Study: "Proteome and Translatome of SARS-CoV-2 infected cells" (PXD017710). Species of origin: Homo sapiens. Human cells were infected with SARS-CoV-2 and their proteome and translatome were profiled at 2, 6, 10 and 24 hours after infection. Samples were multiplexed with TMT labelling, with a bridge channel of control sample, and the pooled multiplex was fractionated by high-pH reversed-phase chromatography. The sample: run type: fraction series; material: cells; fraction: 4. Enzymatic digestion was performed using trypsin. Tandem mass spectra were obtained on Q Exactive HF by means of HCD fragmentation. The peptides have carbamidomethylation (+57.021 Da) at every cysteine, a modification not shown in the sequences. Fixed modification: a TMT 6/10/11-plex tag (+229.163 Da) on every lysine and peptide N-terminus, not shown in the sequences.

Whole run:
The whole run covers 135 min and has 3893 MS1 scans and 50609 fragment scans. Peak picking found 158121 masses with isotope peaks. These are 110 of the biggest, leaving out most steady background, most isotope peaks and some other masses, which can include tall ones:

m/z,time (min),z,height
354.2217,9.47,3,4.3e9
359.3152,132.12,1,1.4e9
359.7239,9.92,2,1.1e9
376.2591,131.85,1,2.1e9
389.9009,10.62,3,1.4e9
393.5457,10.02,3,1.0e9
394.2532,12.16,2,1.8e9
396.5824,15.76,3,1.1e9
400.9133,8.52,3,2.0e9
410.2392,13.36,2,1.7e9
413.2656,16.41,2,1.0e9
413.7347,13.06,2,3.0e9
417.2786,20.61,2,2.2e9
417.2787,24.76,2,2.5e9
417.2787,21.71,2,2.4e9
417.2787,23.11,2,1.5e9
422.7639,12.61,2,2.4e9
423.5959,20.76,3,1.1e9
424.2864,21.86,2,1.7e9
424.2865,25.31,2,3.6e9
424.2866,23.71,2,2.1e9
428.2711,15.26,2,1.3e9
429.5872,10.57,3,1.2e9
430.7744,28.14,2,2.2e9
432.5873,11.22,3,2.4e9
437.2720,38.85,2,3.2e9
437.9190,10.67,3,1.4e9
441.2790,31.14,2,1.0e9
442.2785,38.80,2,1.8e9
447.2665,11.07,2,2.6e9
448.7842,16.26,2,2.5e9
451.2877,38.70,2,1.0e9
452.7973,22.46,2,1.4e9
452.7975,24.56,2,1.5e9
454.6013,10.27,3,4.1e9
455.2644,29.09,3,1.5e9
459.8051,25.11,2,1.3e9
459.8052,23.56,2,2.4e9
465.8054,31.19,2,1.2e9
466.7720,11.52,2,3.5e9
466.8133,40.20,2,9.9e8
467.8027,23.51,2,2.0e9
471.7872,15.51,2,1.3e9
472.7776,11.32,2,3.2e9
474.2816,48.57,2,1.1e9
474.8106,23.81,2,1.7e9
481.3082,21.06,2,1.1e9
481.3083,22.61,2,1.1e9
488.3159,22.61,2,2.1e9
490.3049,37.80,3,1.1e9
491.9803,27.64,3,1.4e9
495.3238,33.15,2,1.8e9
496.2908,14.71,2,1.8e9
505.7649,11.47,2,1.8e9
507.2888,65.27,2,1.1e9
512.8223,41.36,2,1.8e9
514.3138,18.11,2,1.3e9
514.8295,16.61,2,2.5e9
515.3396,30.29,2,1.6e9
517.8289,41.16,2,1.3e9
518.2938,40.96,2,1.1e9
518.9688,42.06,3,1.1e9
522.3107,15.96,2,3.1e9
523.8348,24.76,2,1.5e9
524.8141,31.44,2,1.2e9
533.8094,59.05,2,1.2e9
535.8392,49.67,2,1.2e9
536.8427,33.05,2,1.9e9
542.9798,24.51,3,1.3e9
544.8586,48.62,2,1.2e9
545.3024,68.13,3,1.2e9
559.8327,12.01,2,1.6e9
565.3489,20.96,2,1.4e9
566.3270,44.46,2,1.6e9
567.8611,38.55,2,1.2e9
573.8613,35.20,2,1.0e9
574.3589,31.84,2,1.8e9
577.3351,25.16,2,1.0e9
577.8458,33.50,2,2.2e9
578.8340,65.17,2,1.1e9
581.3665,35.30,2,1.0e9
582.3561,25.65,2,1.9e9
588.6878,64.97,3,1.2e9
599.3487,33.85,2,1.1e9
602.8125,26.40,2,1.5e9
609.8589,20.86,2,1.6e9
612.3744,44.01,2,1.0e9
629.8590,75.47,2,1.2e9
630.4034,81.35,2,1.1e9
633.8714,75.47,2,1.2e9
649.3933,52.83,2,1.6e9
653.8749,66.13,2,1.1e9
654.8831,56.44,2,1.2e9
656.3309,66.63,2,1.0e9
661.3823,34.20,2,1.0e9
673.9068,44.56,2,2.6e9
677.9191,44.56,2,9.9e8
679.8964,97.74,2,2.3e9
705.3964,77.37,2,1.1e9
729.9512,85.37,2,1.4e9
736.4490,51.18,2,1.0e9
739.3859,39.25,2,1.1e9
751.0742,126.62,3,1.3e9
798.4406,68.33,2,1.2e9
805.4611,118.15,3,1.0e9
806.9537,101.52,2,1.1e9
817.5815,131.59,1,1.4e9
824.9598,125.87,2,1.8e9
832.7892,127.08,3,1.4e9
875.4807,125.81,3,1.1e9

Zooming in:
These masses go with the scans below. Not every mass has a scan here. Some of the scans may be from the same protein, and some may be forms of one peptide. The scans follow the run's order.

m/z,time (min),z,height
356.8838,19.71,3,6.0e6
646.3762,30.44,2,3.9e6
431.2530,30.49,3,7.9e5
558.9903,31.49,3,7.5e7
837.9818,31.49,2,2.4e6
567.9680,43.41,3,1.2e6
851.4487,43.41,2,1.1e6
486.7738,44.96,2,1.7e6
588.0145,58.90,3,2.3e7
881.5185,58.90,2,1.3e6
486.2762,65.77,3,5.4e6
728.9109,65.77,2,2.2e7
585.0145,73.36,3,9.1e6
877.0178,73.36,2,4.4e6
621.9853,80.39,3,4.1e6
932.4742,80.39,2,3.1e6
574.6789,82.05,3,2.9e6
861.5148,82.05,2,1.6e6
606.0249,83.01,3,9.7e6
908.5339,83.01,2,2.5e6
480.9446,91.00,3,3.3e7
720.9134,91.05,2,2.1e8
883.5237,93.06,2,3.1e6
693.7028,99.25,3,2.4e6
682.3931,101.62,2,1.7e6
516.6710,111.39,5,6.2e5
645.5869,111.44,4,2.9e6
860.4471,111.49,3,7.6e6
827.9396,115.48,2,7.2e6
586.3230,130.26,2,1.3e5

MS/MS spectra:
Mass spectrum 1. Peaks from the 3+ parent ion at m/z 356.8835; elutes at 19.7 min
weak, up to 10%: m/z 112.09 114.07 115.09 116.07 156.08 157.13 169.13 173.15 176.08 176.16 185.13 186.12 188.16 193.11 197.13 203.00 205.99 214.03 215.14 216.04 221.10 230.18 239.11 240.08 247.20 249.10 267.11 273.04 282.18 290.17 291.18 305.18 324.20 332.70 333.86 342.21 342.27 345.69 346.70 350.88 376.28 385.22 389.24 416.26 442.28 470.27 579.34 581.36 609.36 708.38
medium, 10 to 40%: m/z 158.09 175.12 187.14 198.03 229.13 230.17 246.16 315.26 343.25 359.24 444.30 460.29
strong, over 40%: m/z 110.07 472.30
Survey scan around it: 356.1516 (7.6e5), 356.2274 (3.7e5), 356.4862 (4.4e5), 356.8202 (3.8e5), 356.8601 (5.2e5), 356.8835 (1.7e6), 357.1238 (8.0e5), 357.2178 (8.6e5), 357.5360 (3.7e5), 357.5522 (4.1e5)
Labelled peaks: y1 175.12, y2 246.16, y3 359.24, y4 460.29, b1 343.25, b2 472.30, b3 609.36, b3^2+ 305.18, y1-NH3 158.09, y2-NH3 229.13, y3-NH3 342.21, y4-H2O 442.28, y5-H2O 579.34, y5-H2O^2+ 290.17, y6-H2O 708.38, b4-H2O^2+ 346.70, a1 315.26, a2 444.30, a3 581.36, precursor-H2O^3+ 350.88, int LA-CO 157.13, int LA 185.13, int TL-CO 187.14, int TL-H2O 197.13, int TL 215.14, int HT-H2O 221.10, int HT 239.11, int EH-H2O 249.10, int EH 267.11, imm H 110.07, imm R-NH3 112.09, whole tag 230.17
Plausible peptides:
1. LEHTLAR (0.99)
Protein: Calcium-transporting ATPase type 2C member 1 (ATP2C1, P98194)

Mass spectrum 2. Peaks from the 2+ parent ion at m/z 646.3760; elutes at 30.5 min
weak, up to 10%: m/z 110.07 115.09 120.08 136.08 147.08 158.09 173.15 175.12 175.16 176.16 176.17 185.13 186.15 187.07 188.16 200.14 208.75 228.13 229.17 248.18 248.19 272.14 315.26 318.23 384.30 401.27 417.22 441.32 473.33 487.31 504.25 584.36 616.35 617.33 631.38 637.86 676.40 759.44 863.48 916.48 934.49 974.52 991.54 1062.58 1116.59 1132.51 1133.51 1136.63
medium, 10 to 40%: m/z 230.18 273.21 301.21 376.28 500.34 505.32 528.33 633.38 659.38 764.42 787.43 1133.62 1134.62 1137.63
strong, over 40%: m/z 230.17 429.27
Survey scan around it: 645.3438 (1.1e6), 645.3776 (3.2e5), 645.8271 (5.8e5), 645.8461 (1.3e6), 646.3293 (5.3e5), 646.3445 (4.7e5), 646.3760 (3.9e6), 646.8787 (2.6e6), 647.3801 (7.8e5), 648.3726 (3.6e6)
Labelled peaks: y1 376.28, y2 505.32, y3 633.38, y4 764.42, y5 863.48, y6 991.54, b1 301.21, b2 429.27, b3 528.33, b4 659.38, b5 787.43, b6 916.48, y2-H2O 487.31, y3-NH3 616.35, y6-NH3 974.52, a1 273.21, a2 401.27, a3 500.34, a4 631.38, a5 759.44, precursor-NH3^2+ 637.86, int QV-CO 200.14, int QV 228.13, whole tag 230.17
Plausible peptides:
1. AQVMQEK (0.99)
Protein: Coiled-coil domain-containing protein 127 (CCDC127, Q96BQ5)

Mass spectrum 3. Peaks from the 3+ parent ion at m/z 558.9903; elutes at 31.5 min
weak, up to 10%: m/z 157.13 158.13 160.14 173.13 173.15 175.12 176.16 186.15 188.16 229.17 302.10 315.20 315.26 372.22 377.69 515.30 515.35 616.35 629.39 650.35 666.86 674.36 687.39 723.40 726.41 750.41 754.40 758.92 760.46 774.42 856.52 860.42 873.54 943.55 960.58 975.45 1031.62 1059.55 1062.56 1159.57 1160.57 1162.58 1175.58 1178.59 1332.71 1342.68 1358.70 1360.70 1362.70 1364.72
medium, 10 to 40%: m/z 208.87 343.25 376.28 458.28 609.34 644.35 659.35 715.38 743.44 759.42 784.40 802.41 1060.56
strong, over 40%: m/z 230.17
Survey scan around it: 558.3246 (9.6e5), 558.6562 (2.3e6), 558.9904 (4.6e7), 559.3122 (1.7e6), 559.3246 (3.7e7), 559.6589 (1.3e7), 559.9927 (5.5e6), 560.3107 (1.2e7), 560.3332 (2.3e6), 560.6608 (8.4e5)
Labelled peaks: y1 376.28, y4 760.46, y5 873.54, y6 960.58, y7 1031.62, y9^2+ 609.34, y10 1332.71, y10^2+ 666.86, b1 343.25, b2 458.28, b3 515.30, b4 644.35, b5 715.38, b6 802.41, b10^2+ 650.35, y2-NH3 515.35, y3-NH3 629.39, y3-NH3^2+ 315.20, y4-NH3 743.44, y4-NH3^2+ 372.22, y5-NH3 856.52, y6-NH3 943.55, b6-H2O 784.40, a1 315.26, a4 616.35, a5 687.39, a6 774.42, int DGE 302.10, whole tag 230.17
Plausible peptides:
1. LDGEASINNRK (0.99)
Protein: Activator of 90 kDa heat shock protein ATPase homolog 1 (AHSA1, O95433)

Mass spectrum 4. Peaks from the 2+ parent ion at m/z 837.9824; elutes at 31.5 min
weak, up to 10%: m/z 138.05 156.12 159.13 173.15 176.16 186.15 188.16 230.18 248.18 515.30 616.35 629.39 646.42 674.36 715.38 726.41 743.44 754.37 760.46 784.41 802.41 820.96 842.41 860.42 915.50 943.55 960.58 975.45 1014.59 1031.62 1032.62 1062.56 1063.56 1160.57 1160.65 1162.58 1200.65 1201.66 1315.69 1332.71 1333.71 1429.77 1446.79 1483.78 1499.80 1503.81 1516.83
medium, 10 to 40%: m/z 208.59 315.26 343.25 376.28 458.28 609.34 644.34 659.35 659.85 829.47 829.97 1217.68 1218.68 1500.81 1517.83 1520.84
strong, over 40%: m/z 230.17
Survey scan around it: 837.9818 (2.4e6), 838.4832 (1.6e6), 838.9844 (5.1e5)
Same neutral mass as scan 3, in a different charge state and at about the same time. Shared peaks include scan 3's b5, b6, y1, y4, y6, y7, y9^2+ and y10.
Labelled peaks: y1 376.28, y3 646.42, y4 760.46, y6 960.58, y7 1031.62, y8 1160.65, y9 1217.68, y9^2+ 609.34, y10 1332.71, b1 343.25, b2 458.28, b3 515.30, b4 644.34, b5 715.38, b6 802.41, b7 915.50, y3-NH3 629.39, y4-NH3 743.44, y6-NH3 943.55, y7-NH3 1014.59, y9-NH3 1200.65, y10-NH3 1315.69, b6-H2O 784.41, a1 315.26, a4 616.35, precursor-NH3^2+ 829.47, whole tag 230.17, precursor-NH3^2+ iso1 829.97, y7 iso1 1032.62, y9-NH3 iso1 1201.66, y9 iso1 1218.68, y10 iso1 1333.71
Plausible peptides:
1. LDGEASINNRK (0.99)
Protein: Activator of 90 kDa heat shock protein ATPase homolog 1 (AHSA1, O95433)

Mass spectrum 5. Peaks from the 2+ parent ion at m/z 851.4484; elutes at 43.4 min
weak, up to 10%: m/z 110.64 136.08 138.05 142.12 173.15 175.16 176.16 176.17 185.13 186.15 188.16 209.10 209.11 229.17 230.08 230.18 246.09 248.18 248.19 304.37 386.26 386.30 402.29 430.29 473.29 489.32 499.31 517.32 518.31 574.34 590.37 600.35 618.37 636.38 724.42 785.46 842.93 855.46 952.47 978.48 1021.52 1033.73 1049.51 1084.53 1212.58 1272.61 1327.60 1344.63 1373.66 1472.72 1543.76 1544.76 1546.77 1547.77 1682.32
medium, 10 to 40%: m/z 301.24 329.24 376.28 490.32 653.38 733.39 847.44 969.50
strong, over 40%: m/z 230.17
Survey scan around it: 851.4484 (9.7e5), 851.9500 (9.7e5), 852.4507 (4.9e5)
Labelled peaks: y1 376.28, y2 490.32, y3 653.38, y4 724.42, y5 855.46, y6 969.50, y7 1084.53, y9 1272.61, y10 1373.66, b1 329.24, b2 430.29, b3 517.32, b4 618.37, b5 733.39, b6 847.44, b7 978.48, b8 1049.51, b9 1212.58, y2-NH3 473.29, y6-NH3 952.47, b3-H2O 499.31, b4-H2O 600.35, a1 301.24, a2 402.29, a3 489.32, a4 590.37, a8 1021.52, precursor-NH3^2+ 842.93, int N[Deamidated]N 230.08, int NM 246.09, imm Y 136.08, whole tag 230.17
Plausible peptides:
1. VTSTN[Deamidated]NMAYNK (0.99)
Protein: PDZ and LIM domain protein 5 (PDLIM5, Q96HC4)

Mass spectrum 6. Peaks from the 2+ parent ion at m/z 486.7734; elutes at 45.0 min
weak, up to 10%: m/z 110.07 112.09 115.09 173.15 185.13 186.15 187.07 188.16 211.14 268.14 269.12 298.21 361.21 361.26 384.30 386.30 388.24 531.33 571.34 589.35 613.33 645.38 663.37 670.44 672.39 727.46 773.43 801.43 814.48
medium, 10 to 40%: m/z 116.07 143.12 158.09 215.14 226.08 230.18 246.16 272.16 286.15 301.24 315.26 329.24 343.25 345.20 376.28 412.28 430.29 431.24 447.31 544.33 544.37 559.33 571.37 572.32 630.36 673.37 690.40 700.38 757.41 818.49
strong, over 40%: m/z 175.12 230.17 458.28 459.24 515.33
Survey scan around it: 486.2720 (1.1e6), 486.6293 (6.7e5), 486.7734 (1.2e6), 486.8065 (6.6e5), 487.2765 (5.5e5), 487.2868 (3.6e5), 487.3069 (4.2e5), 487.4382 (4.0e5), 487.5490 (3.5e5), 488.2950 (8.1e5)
Labelled peaks: none made
Plausible peptides: unidentified

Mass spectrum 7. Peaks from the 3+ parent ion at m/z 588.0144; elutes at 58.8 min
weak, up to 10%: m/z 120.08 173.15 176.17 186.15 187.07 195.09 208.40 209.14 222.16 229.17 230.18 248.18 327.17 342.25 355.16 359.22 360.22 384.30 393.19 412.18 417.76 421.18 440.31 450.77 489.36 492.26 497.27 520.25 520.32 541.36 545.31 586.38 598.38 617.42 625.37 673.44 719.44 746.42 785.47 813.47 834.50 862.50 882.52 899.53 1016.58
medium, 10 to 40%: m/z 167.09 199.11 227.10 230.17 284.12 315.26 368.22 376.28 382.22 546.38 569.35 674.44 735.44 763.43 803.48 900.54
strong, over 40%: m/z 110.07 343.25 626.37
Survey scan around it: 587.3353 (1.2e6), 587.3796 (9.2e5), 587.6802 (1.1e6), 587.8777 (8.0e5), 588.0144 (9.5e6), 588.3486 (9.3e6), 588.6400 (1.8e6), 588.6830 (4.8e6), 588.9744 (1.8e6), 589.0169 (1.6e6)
Labelled peaks: y1 376.28, y2 489.36, y3 546.38, y4 617.42, y5 674.44, y6 803.48, y7 900.54, y7^2+ 450.77, b1 343.25, b2 440.31, b3 569.35, b4 626.37, b5 763.43, b5^2+ 382.22, b6 862.50, y6-H2O 785.47, y7-H2O 882.52, a1 315.26, a3 541.36, a4 598.38, a5 735.44, a6 834.50, int GH-CO 167.09, int EG 187.07, int GH 195.09, int PE-CO 199.11, int PE 227.10, int PEG 284.12, int PEGA 355.16, int PEGAG 412.18, int PEGH 421.18, int PEGHV 520.25, imm H 110.07, whole tag 230.17
Plausible peptides:
1. LPEGHVPEGAGLK (0.99)
Protein: Protein AHNAK2 (AHNAK2, Q8IVF2)

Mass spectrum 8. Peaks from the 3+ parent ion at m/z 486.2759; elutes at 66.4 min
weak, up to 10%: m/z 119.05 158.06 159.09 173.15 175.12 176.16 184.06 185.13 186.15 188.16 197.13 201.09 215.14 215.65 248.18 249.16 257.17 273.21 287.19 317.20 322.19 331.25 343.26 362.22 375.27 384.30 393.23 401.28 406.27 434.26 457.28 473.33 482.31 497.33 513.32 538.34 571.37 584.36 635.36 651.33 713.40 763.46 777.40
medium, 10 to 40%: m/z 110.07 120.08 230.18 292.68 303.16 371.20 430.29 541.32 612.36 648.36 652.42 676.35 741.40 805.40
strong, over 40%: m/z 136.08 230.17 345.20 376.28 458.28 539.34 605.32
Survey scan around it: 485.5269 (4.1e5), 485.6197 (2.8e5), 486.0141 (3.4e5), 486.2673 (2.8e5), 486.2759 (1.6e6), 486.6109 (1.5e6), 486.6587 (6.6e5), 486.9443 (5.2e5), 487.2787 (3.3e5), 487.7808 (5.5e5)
Labelled peaks: y1 376.28, y2 539.34, y3 652.42, b1 345.20, b2 458.28, b3 605.32, b4 676.35, b5 805.40, y4-H2O 763.46, b3-CH4SO 541.32, b4-CH4SO 612.36, b5-CH4SO 741.40, a1 317.20, a2 430.29, a4 648.36, a5 777.40, int AE 201.09, imm Y 136.08, whole tag 230.17
Plausible peptides:
1. DIM[Oxidation]AEIYK (0.99)
Protein: Cathepsin B (CTSB, P07858)

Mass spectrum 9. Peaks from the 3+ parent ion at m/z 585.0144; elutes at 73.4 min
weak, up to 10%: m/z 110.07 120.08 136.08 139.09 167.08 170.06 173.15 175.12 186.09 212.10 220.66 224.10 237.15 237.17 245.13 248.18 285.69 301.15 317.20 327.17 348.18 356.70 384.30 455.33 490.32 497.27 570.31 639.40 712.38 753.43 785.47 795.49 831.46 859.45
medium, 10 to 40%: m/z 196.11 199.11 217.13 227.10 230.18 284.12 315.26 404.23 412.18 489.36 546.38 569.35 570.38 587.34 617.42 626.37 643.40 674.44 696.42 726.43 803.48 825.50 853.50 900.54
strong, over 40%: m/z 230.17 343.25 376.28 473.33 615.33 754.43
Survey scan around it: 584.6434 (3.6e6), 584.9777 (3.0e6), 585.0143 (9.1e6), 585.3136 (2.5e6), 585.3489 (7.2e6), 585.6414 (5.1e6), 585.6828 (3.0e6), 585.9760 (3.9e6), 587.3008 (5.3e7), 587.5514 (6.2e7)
Labelled peaks: y1 376.28, y2 489.36, y3 546.38, y4 617.42, y5 674.44, y6 803.48, y7 900.54, b1 343.25, b3 569.35, b4 626.37, b5 754.43, b6 853.50, y6-H2O 785.47, a1 315.26, a5 726.43, a6 825.50, int GAG 186.09, int PEG 284.12, int PEGQ 412.18, whole tag 230.17
Plausible peptides:
1. LPEGQVPEGAGLK (0.99)
Protein: Protein AHNAK2 (AHNAK2, Q8IVF2)

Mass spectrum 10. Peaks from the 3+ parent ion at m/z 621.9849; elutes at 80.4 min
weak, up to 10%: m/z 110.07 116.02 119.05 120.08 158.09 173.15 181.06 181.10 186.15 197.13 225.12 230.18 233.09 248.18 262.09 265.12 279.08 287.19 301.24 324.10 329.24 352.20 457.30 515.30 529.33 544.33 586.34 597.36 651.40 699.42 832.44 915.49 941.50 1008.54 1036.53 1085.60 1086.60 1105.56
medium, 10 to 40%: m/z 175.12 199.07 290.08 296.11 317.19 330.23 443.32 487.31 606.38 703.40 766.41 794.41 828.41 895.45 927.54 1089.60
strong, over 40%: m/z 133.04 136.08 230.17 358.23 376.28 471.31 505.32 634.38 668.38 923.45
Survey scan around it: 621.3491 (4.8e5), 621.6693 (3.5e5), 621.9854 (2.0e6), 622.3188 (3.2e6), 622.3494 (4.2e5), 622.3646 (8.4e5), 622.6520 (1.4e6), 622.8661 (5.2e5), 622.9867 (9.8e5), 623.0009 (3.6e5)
Labelled peaks: y1 376.28, y2 505.32, y3 668.38, y4 828.41, y5 941.50, b1 287.19, b2 358.23, b3 471.31, b4 634.38, b5 794.41, b6 923.45, b7 1036.53, y2-H2O 487.31, a2 330.23, a3 443.32, a4 606.38, a5 766.41, a6 895.45, a7 1008.54, int CE-CO 262.09, int CE 290.08, int YC-CO 296.11, int YC 324.10, imm C(cam) 133.04, imm Y 136.08, whole tag 230.17
Plausible peptides:
1. GALYCELCYEK (0.99)
Protein: PDZ and LIM domain protein 5 (PDLIM5, Q96HC4)

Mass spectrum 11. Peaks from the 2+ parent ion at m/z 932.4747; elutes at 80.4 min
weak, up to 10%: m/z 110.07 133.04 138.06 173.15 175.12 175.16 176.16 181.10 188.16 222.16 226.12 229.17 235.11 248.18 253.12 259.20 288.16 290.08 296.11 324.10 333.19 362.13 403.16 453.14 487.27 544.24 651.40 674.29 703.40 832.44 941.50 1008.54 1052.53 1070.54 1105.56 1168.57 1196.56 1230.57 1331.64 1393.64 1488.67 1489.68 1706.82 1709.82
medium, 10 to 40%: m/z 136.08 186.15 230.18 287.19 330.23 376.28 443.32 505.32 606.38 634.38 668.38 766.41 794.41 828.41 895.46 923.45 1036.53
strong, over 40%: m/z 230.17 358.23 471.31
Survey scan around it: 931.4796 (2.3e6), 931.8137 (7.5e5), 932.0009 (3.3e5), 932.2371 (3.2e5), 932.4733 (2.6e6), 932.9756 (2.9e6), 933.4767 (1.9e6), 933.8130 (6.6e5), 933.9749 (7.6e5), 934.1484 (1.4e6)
The same neutral mass as scan 10, at another charge and at about the same time. Recurring here: that scan's b5, b6, b7, y1, y2, y3, y4 and y5.
Labelled peaks: y1 376.28, y2 505.32, y3 668.38, y4 828.41, y5 941.50, y6 1070.54, y7 1230.57, y8 1393.64, b1 287.19, b2 358.23, b3 471.31, b4 634.38, b5 794.41, b6 923.45, b7 1036.53, b8 1196.56, b10 1488.67, y6-H2O 1052.53, a1 259.20, a2 330.23, a3 443.32, a4 606.38, a5 766.41, a6 895.46, a7 1008.54, a8 1168.57, int CE 290.08, int YC-CO 296.11, int YC 324.10, int CEL 403.16, int YCE 453.14, imm C(cam) 133.04, imm Y 136.08, whole tag 230.17, b10 iso1 1489.68
Plausible peptides:
1. GALYCELCYEK (0.99)
Protein: PDZ and LIM domain protein 5 (PDLIM5, Q96HC4)

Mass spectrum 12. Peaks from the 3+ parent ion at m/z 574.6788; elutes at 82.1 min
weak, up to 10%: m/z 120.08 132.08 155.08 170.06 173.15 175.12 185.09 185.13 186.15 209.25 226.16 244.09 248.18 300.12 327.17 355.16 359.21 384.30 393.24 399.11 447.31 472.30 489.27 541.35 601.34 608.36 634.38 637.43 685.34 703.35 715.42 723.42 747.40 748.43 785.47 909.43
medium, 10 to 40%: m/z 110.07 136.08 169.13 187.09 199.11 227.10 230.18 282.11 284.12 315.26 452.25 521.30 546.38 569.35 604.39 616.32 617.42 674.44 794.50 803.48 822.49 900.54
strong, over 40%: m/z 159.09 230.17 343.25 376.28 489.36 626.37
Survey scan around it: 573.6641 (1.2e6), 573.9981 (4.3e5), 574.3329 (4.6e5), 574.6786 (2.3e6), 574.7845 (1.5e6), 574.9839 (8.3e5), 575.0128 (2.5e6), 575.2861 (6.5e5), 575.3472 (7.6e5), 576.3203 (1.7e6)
Labelled peaks: y1 376.28, y2 489.36, y3 546.38, y4 617.42, y5 674.44, y6 803.48, y7 900.54, b1 343.25, b3 569.35, b4 626.37, b5 723.42, b6 822.49, y6-H2O 785.47, y6-H2O^2+ 393.24, b4-H2O 608.36, a1 315.26, a3 541.35, a6 794.50, int GP 155.08, int PE-CO 199.11, int PE 227.10, int PEG 284.12, int PEGA 355.16, whole tag 230.17
Plausible peptides:
1. LPEGPVPEGAGLK (0.99)
Protein: Protein AHNAK2 (AHNAK2, Q8IVF2)

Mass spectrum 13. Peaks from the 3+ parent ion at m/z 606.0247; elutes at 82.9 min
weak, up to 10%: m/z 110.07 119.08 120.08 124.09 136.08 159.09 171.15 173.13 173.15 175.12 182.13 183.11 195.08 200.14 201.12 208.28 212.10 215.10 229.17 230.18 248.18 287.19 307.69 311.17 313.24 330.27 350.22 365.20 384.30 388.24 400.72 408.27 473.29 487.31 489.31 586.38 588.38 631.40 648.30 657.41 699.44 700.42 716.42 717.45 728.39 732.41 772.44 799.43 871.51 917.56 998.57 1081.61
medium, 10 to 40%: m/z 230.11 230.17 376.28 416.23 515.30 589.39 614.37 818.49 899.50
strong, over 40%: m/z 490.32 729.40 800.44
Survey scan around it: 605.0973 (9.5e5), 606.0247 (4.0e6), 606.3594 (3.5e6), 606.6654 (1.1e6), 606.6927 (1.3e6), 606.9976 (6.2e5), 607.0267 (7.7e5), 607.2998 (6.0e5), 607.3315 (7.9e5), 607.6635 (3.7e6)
Labelled peaks: y1 376.28, y2 490.32, y3 589.39, y4 717.45, y5 818.49, y6 917.56, b1 287.19, b2 416.23, b3 515.30, b4 614.37, b5 729.40, b6 800.44, b7 899.50, b8 998.57, y2-NH3 473.29, y4-H2O 699.44, y4-NH3 700.42, b9-H2O 1081.61, a2 388.24, a3 487.31, a4 586.38, a6 772.44, a7 871.51, int VT-CO 173.13, int VT-H2O 183.11, int VT 201.12, int TQ-H2O 212.10, int VD 215.10, int TQ 230.11, whole tag 230.17
Plausible peptides:
1. GEVVDAVVTQVNK (0.99)
Protein: DNA-directed RNA polymerase II subunit RPB7 (POLR2G, P62487)

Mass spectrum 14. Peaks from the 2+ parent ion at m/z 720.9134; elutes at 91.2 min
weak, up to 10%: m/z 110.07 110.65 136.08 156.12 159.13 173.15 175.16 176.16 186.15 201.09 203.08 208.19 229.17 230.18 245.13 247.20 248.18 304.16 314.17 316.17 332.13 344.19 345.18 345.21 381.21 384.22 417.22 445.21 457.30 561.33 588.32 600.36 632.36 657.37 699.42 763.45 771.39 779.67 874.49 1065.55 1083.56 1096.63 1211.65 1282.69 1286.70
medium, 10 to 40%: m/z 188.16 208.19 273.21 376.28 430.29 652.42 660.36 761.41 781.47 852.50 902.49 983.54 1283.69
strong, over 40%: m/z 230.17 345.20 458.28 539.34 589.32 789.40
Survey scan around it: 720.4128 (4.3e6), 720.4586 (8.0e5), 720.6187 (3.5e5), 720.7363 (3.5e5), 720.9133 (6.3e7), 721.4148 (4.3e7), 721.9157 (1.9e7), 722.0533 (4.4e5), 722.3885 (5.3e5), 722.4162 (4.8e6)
Compared with scan 8, the neutral mass is about 15.99 Da lighter. The peaks in common include that scan's b1, b2, y1, y2 and y3. Shifted by that mass: that scan's b3 to 589.32, b4 to 660.36, b5 to 789.40.
Labelled peaks: y1 376.28, y2 539.34, y3 652.42, y4 781.47, y5 852.50, y6 983.54, y7 1096.63, b1 345.20, b2 458.28, b3 589.32, b4 660.36, b5 789.40, b6 902.49, b7 1065.55, y4-H2O 763.45, b5-H2O 771.39, a2 430.29, a3 561.33, a4 632.36, a5 761.41, a6 874.49, int AE 201.09, int MA 203.08, int IM 245.13, int AEI 314.17, int IMA 316.17, int MAE 332.13, int IMAE 445.21, imm Y 136.08, whole tag 230.17
Plausible peptides:
1. DIMAEIYK (0.99)
Protein: Cathepsin B (CTSB, P07858)

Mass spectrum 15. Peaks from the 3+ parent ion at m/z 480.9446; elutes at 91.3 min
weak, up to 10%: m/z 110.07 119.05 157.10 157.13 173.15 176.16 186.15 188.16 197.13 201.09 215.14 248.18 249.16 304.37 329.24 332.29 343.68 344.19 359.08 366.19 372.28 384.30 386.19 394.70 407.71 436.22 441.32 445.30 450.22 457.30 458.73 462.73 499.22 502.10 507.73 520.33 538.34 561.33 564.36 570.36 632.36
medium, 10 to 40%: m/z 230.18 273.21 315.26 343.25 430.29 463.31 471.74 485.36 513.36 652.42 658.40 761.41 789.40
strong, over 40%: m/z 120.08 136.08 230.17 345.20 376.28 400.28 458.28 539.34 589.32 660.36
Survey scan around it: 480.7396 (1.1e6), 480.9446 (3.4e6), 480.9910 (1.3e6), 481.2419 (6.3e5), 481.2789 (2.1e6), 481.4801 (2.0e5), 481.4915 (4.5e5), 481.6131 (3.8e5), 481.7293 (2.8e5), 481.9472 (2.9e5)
Same neutral mass as scan 14, in a different charge state and at about the same time. Recurring here: scan 14's b1, b2, b3, b4, b5, y1, y2 and y3.
Labelled peaks: y1 376.28, y2 539.34, y3 652.42, b1 345.20, b2 458.28, b3 589.32, b4 660.36, b5 789.40, a2 430.29, a3 561.33, a4 632.36, a5 761.41, int AE 201.09, imm Y 136.08, whole tag 230.17
Plausible peptides:
1. DIMAEIYK (0.99)
Protein: Cathepsin B (CTSB, P07858)

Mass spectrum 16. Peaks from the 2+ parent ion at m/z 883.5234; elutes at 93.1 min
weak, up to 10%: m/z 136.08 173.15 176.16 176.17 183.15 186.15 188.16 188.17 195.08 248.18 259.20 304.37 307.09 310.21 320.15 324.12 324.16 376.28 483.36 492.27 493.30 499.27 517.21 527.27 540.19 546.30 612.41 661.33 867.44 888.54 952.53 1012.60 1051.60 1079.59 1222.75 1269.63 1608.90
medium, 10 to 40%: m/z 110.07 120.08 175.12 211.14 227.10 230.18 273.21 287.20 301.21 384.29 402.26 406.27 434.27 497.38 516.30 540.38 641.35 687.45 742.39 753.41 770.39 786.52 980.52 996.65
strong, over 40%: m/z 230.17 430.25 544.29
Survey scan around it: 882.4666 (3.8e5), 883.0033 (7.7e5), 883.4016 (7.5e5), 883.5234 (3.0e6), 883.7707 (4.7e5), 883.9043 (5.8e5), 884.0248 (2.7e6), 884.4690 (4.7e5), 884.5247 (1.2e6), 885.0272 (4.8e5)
Labelled peaks: none made
Plausible peptides: unidentified

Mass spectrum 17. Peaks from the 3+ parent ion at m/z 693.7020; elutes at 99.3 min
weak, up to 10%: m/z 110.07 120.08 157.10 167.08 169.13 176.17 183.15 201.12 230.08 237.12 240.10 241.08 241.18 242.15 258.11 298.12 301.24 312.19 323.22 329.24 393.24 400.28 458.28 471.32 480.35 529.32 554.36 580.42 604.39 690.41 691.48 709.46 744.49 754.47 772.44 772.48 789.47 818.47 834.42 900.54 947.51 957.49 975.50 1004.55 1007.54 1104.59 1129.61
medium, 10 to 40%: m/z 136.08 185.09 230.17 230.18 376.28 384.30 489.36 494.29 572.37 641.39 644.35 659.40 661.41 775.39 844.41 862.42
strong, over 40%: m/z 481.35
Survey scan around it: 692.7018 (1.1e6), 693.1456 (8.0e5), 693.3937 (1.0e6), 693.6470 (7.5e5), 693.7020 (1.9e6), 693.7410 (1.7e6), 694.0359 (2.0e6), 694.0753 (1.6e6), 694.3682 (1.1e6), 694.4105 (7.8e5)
Labelled peaks: y1 376.28, y2 489.36, y3 604.39, y4 661.41, y5 789.47, y7 1007.54, y8 1104.59, b1 329.24, b2 458.28, b3 529.32, b4 644.35, b5 775.39, b6 862.42, b7 975.50, y5-NH3 772.44, b6-H2O 844.41, b7-H2O 957.49, a1 301.24, a6 834.42, a7 947.51, whole tag 230.17
Plausible peptides:
1. VEADMSLPSMQGDLK (0.99)
Protein: Protein AHNAK2 (AHNAK2, Q8IVF2)

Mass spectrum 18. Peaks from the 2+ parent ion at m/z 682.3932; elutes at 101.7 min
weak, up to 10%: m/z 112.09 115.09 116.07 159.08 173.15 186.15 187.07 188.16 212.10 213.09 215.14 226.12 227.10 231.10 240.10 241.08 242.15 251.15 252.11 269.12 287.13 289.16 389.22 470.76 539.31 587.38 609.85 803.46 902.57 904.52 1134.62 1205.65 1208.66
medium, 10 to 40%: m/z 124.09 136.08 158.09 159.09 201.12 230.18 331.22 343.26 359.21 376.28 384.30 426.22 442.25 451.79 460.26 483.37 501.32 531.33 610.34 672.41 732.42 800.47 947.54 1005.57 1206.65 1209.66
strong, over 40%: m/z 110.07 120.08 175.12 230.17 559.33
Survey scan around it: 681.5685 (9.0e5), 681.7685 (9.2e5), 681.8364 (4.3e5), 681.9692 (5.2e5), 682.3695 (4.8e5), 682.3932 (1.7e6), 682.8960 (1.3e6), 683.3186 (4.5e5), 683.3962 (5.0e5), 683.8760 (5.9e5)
Labelled peaks: y1 175.12, y7 904.52, y8 1005.57, b1 359.21, b2 460.26, b3 559.33, b4 672.41, b5 800.47, b6 947.54, y1-NH3 158.09, y2-NH3 287.13, b2-H2O 442.25, a1 331.22, a3 531.33, int IQF 389.22, imm R-NH3 112.09, imm F 120.08, whole tag 230.17
Plausible peptides:
1. ETVIQFLER (0.99)
Protein: Nucleolar pre-ribosomal-associated protein 1 (URB1, O60287)

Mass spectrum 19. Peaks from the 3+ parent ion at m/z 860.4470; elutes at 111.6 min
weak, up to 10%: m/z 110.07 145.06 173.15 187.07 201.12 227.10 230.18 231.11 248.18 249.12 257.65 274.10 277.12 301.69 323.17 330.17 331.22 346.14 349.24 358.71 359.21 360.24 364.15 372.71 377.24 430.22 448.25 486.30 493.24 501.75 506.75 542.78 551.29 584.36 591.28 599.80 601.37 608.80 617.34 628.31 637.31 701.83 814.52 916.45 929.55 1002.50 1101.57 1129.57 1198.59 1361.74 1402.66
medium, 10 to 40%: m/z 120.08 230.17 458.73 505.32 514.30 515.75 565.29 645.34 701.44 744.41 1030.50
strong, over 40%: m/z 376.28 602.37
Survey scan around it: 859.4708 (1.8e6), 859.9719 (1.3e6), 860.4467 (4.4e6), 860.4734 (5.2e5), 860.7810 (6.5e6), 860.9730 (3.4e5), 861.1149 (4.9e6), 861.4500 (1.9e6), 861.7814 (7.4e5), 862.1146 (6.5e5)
Labelled peaks: y1 376.28, y2 505.32, y3 602.37, y3^2+ 301.69, y4 701.44, y5 814.52, y6 929.55, b1 377.24, b2 514.30, b2^2+ 257.65, b3 645.34, b3^2+ 323.17, b4 744.41, b4^2+ 372.71, b5^2+ 430.22, b6 916.45, b6^2+ 458.73, b7 1030.50, b7^2+ 515.75, b8 1129.57, b8^2+ 565.29, b9^2+ 608.80, b10^2+ 637.31, b11 1402.66, b11^2+ 701.83, y3-H2O 584.36, b7-H2O^2+ 506.75, b9-H2O 1198.59, b9-H2O^2+ 599.80, b10-H2O^2+ 628.31, a1 349.24, a2 486.30, a3 617.34, a7 1002.50, a8 1101.57, int SG 145.06, int GE 187.07, int PE 227.10, int FT-H2O 231.11, int FT 249.12, int SGE 274.10, int EF 277.12, int TDL 330.17, int FTD-H2O 346.14, int FTD 364.15, imm H 110.07, imm F 120.08, whole tag 230.17
Plausible peptides:
1. FHMVDGNVSGEFTDLVPEK (0.99)
Protein: Activator of 90 kDa heat shock protein ATPase homolog 1 (AHSA1, O95433)

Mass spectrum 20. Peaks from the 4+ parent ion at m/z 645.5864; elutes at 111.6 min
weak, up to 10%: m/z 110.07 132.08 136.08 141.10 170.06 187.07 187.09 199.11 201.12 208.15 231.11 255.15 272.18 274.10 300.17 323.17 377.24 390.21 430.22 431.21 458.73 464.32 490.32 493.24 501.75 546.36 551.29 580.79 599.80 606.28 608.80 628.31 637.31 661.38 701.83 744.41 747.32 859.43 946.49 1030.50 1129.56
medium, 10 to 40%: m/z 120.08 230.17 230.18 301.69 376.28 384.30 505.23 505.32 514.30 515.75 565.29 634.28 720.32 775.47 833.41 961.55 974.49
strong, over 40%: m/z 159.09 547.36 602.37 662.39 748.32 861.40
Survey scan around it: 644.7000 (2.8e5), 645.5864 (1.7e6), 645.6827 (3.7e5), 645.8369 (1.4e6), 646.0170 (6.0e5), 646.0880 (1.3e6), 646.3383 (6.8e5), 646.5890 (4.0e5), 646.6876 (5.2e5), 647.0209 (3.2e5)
Same neutral mass as scan 19, at another charge and at about the same time. Shared peaks include scan 19's b8^2+, b9^2+, b10^2+, b11^2+, y1, y2, y3 and y3^2+.
Labelled peaks: y1 376.28, y2 505.32, y3 602.37, y3^2+ 301.69, b1 377.24, b2 514.30, b3^2+ 323.17, b4 744.41, b5 859.43, b5^2+ 430.22, b6^2+ 458.73, b7 1030.50, b7^2+ 515.75, b8 1129.56, b8^2+ 565.29, b9^2+ 608.80, b10^2+ 637.31, b11^2+ 701.83, b9-H2O^2+ 599.80, b10-H2O^2+ 628.31, int SGE 274.10, imm H 110.07, imm F 120.08, whole tag 230.17
Plausible peptides:
1. FHMVDGNVSGEFTDLVPEK (0.99)
Protein: Activator of 90 kDa heat shock protein ATPase homolog 1 (AHSA1, O95433)

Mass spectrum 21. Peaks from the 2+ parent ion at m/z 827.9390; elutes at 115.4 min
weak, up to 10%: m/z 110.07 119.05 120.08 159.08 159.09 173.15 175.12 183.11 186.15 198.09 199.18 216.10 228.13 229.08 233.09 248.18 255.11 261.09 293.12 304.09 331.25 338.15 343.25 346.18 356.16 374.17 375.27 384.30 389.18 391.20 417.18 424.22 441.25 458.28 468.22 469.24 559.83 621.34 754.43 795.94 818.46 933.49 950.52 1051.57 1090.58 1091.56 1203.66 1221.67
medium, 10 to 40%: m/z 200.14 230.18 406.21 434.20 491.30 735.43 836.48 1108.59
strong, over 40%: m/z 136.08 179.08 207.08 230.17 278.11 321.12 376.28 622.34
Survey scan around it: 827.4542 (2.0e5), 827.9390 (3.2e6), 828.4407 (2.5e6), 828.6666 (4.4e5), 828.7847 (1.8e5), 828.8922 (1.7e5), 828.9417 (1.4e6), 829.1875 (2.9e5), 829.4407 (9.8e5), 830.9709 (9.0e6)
Labelled peaks: none made
Plausible peptides: unassigned

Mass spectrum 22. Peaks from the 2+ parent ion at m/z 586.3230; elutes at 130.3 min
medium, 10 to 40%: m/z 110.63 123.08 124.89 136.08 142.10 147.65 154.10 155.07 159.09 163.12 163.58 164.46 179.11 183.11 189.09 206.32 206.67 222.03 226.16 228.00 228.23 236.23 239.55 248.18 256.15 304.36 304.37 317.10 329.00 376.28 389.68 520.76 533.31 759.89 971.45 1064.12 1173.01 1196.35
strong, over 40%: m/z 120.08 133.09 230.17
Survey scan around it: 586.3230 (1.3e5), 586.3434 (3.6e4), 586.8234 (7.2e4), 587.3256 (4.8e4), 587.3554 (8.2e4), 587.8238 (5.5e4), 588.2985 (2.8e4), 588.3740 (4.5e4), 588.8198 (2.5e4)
Labelled peaks: none made
Plausible peptides: no peptide assigned

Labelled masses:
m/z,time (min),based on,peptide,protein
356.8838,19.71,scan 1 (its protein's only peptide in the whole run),LEHTLAR,ATP2C1 (rests on one peptide)
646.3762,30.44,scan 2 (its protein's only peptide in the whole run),AQVMQEK,CCDC127 (rests on one peptide)
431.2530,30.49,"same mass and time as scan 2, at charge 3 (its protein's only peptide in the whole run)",AQVMQEK,CCDC127 (rests on one peptide)
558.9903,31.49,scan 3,LDGEASINNRK,AHSA1
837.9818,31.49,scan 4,LDGEASINNRK,AHSA1
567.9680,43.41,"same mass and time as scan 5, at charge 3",VTSTN[Deamidated]NMAYNK,PDLIM5
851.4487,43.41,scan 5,VTSTN[Deamidated]NMAYNK,PDLIM5
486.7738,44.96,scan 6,unassigned,-
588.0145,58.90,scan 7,LPEGHVPEGAGLK,AHNAK2
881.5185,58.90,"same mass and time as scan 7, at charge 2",LPEGHVPEGAGLK,AHNAK2
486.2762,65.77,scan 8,DIM[Oxidation]AEIYK,CTSB
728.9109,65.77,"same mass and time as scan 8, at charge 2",DIM[Oxidation]AEIYK,CTSB
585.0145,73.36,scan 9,LPEGQVPEGAGLK,AHNAK2
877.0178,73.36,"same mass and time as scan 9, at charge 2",LPEGQVPEGAGLK,AHNAK2
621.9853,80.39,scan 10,GALYCELCYEK,PDLIM5
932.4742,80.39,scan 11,GALYCELCYEK,PDLIM5
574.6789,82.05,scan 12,LPEGPVPEGAGLK,AHNAK2
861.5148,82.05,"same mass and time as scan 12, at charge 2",LPEGPVPEGAGLK,AHNAK2
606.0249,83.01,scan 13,GEVVDAVVTQVNK,POLR2G
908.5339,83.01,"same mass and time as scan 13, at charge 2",GEVVDAVVTQVNK,POLR2G
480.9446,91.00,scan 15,DIMAEIYK,CTSB
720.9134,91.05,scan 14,DIMAEIYK,CTSB
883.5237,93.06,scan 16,unassigned,-
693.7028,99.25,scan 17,VEADMSLPSMQGDLK,AHNAK2
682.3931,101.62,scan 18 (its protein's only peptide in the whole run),ETVIQFLER,URB1 (rests on one peptide)
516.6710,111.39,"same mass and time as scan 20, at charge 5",FHMVDGNVSGEFTDLVPEK,AHSA1
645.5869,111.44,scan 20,FHMVDGNVSGEFTDLVPEK,AHSA1
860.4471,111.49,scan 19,FHMVDGNVSGEFTDLVPEK,AHSA1
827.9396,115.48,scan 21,unassigned,-
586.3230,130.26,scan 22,unassigned,-

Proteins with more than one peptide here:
- Scans 3, 4, 19 and 20: 2 peptides of Activator of 90 kDa heat shock protein ATPase homolog 1 (AHSA1, O95433). These scans cover residues 64-74 and 250-268 of its 338 residues.
- Scans 5, 10 and 11: 2 peptides of PDZ and LIM domain protein 5 (PDLIM5, Q96HC4). These scans cover residues 117-127 and 463-473 of its 596 residues.
- Scans 7, 9, 12 and 17: 4 peptides of Protein AHNAK2 (AHNAK2, Q8IVF2). These scans cover residues 1358-1372, 1396-1408, 1891-1903 and 2056-2068 of its 5795 residues.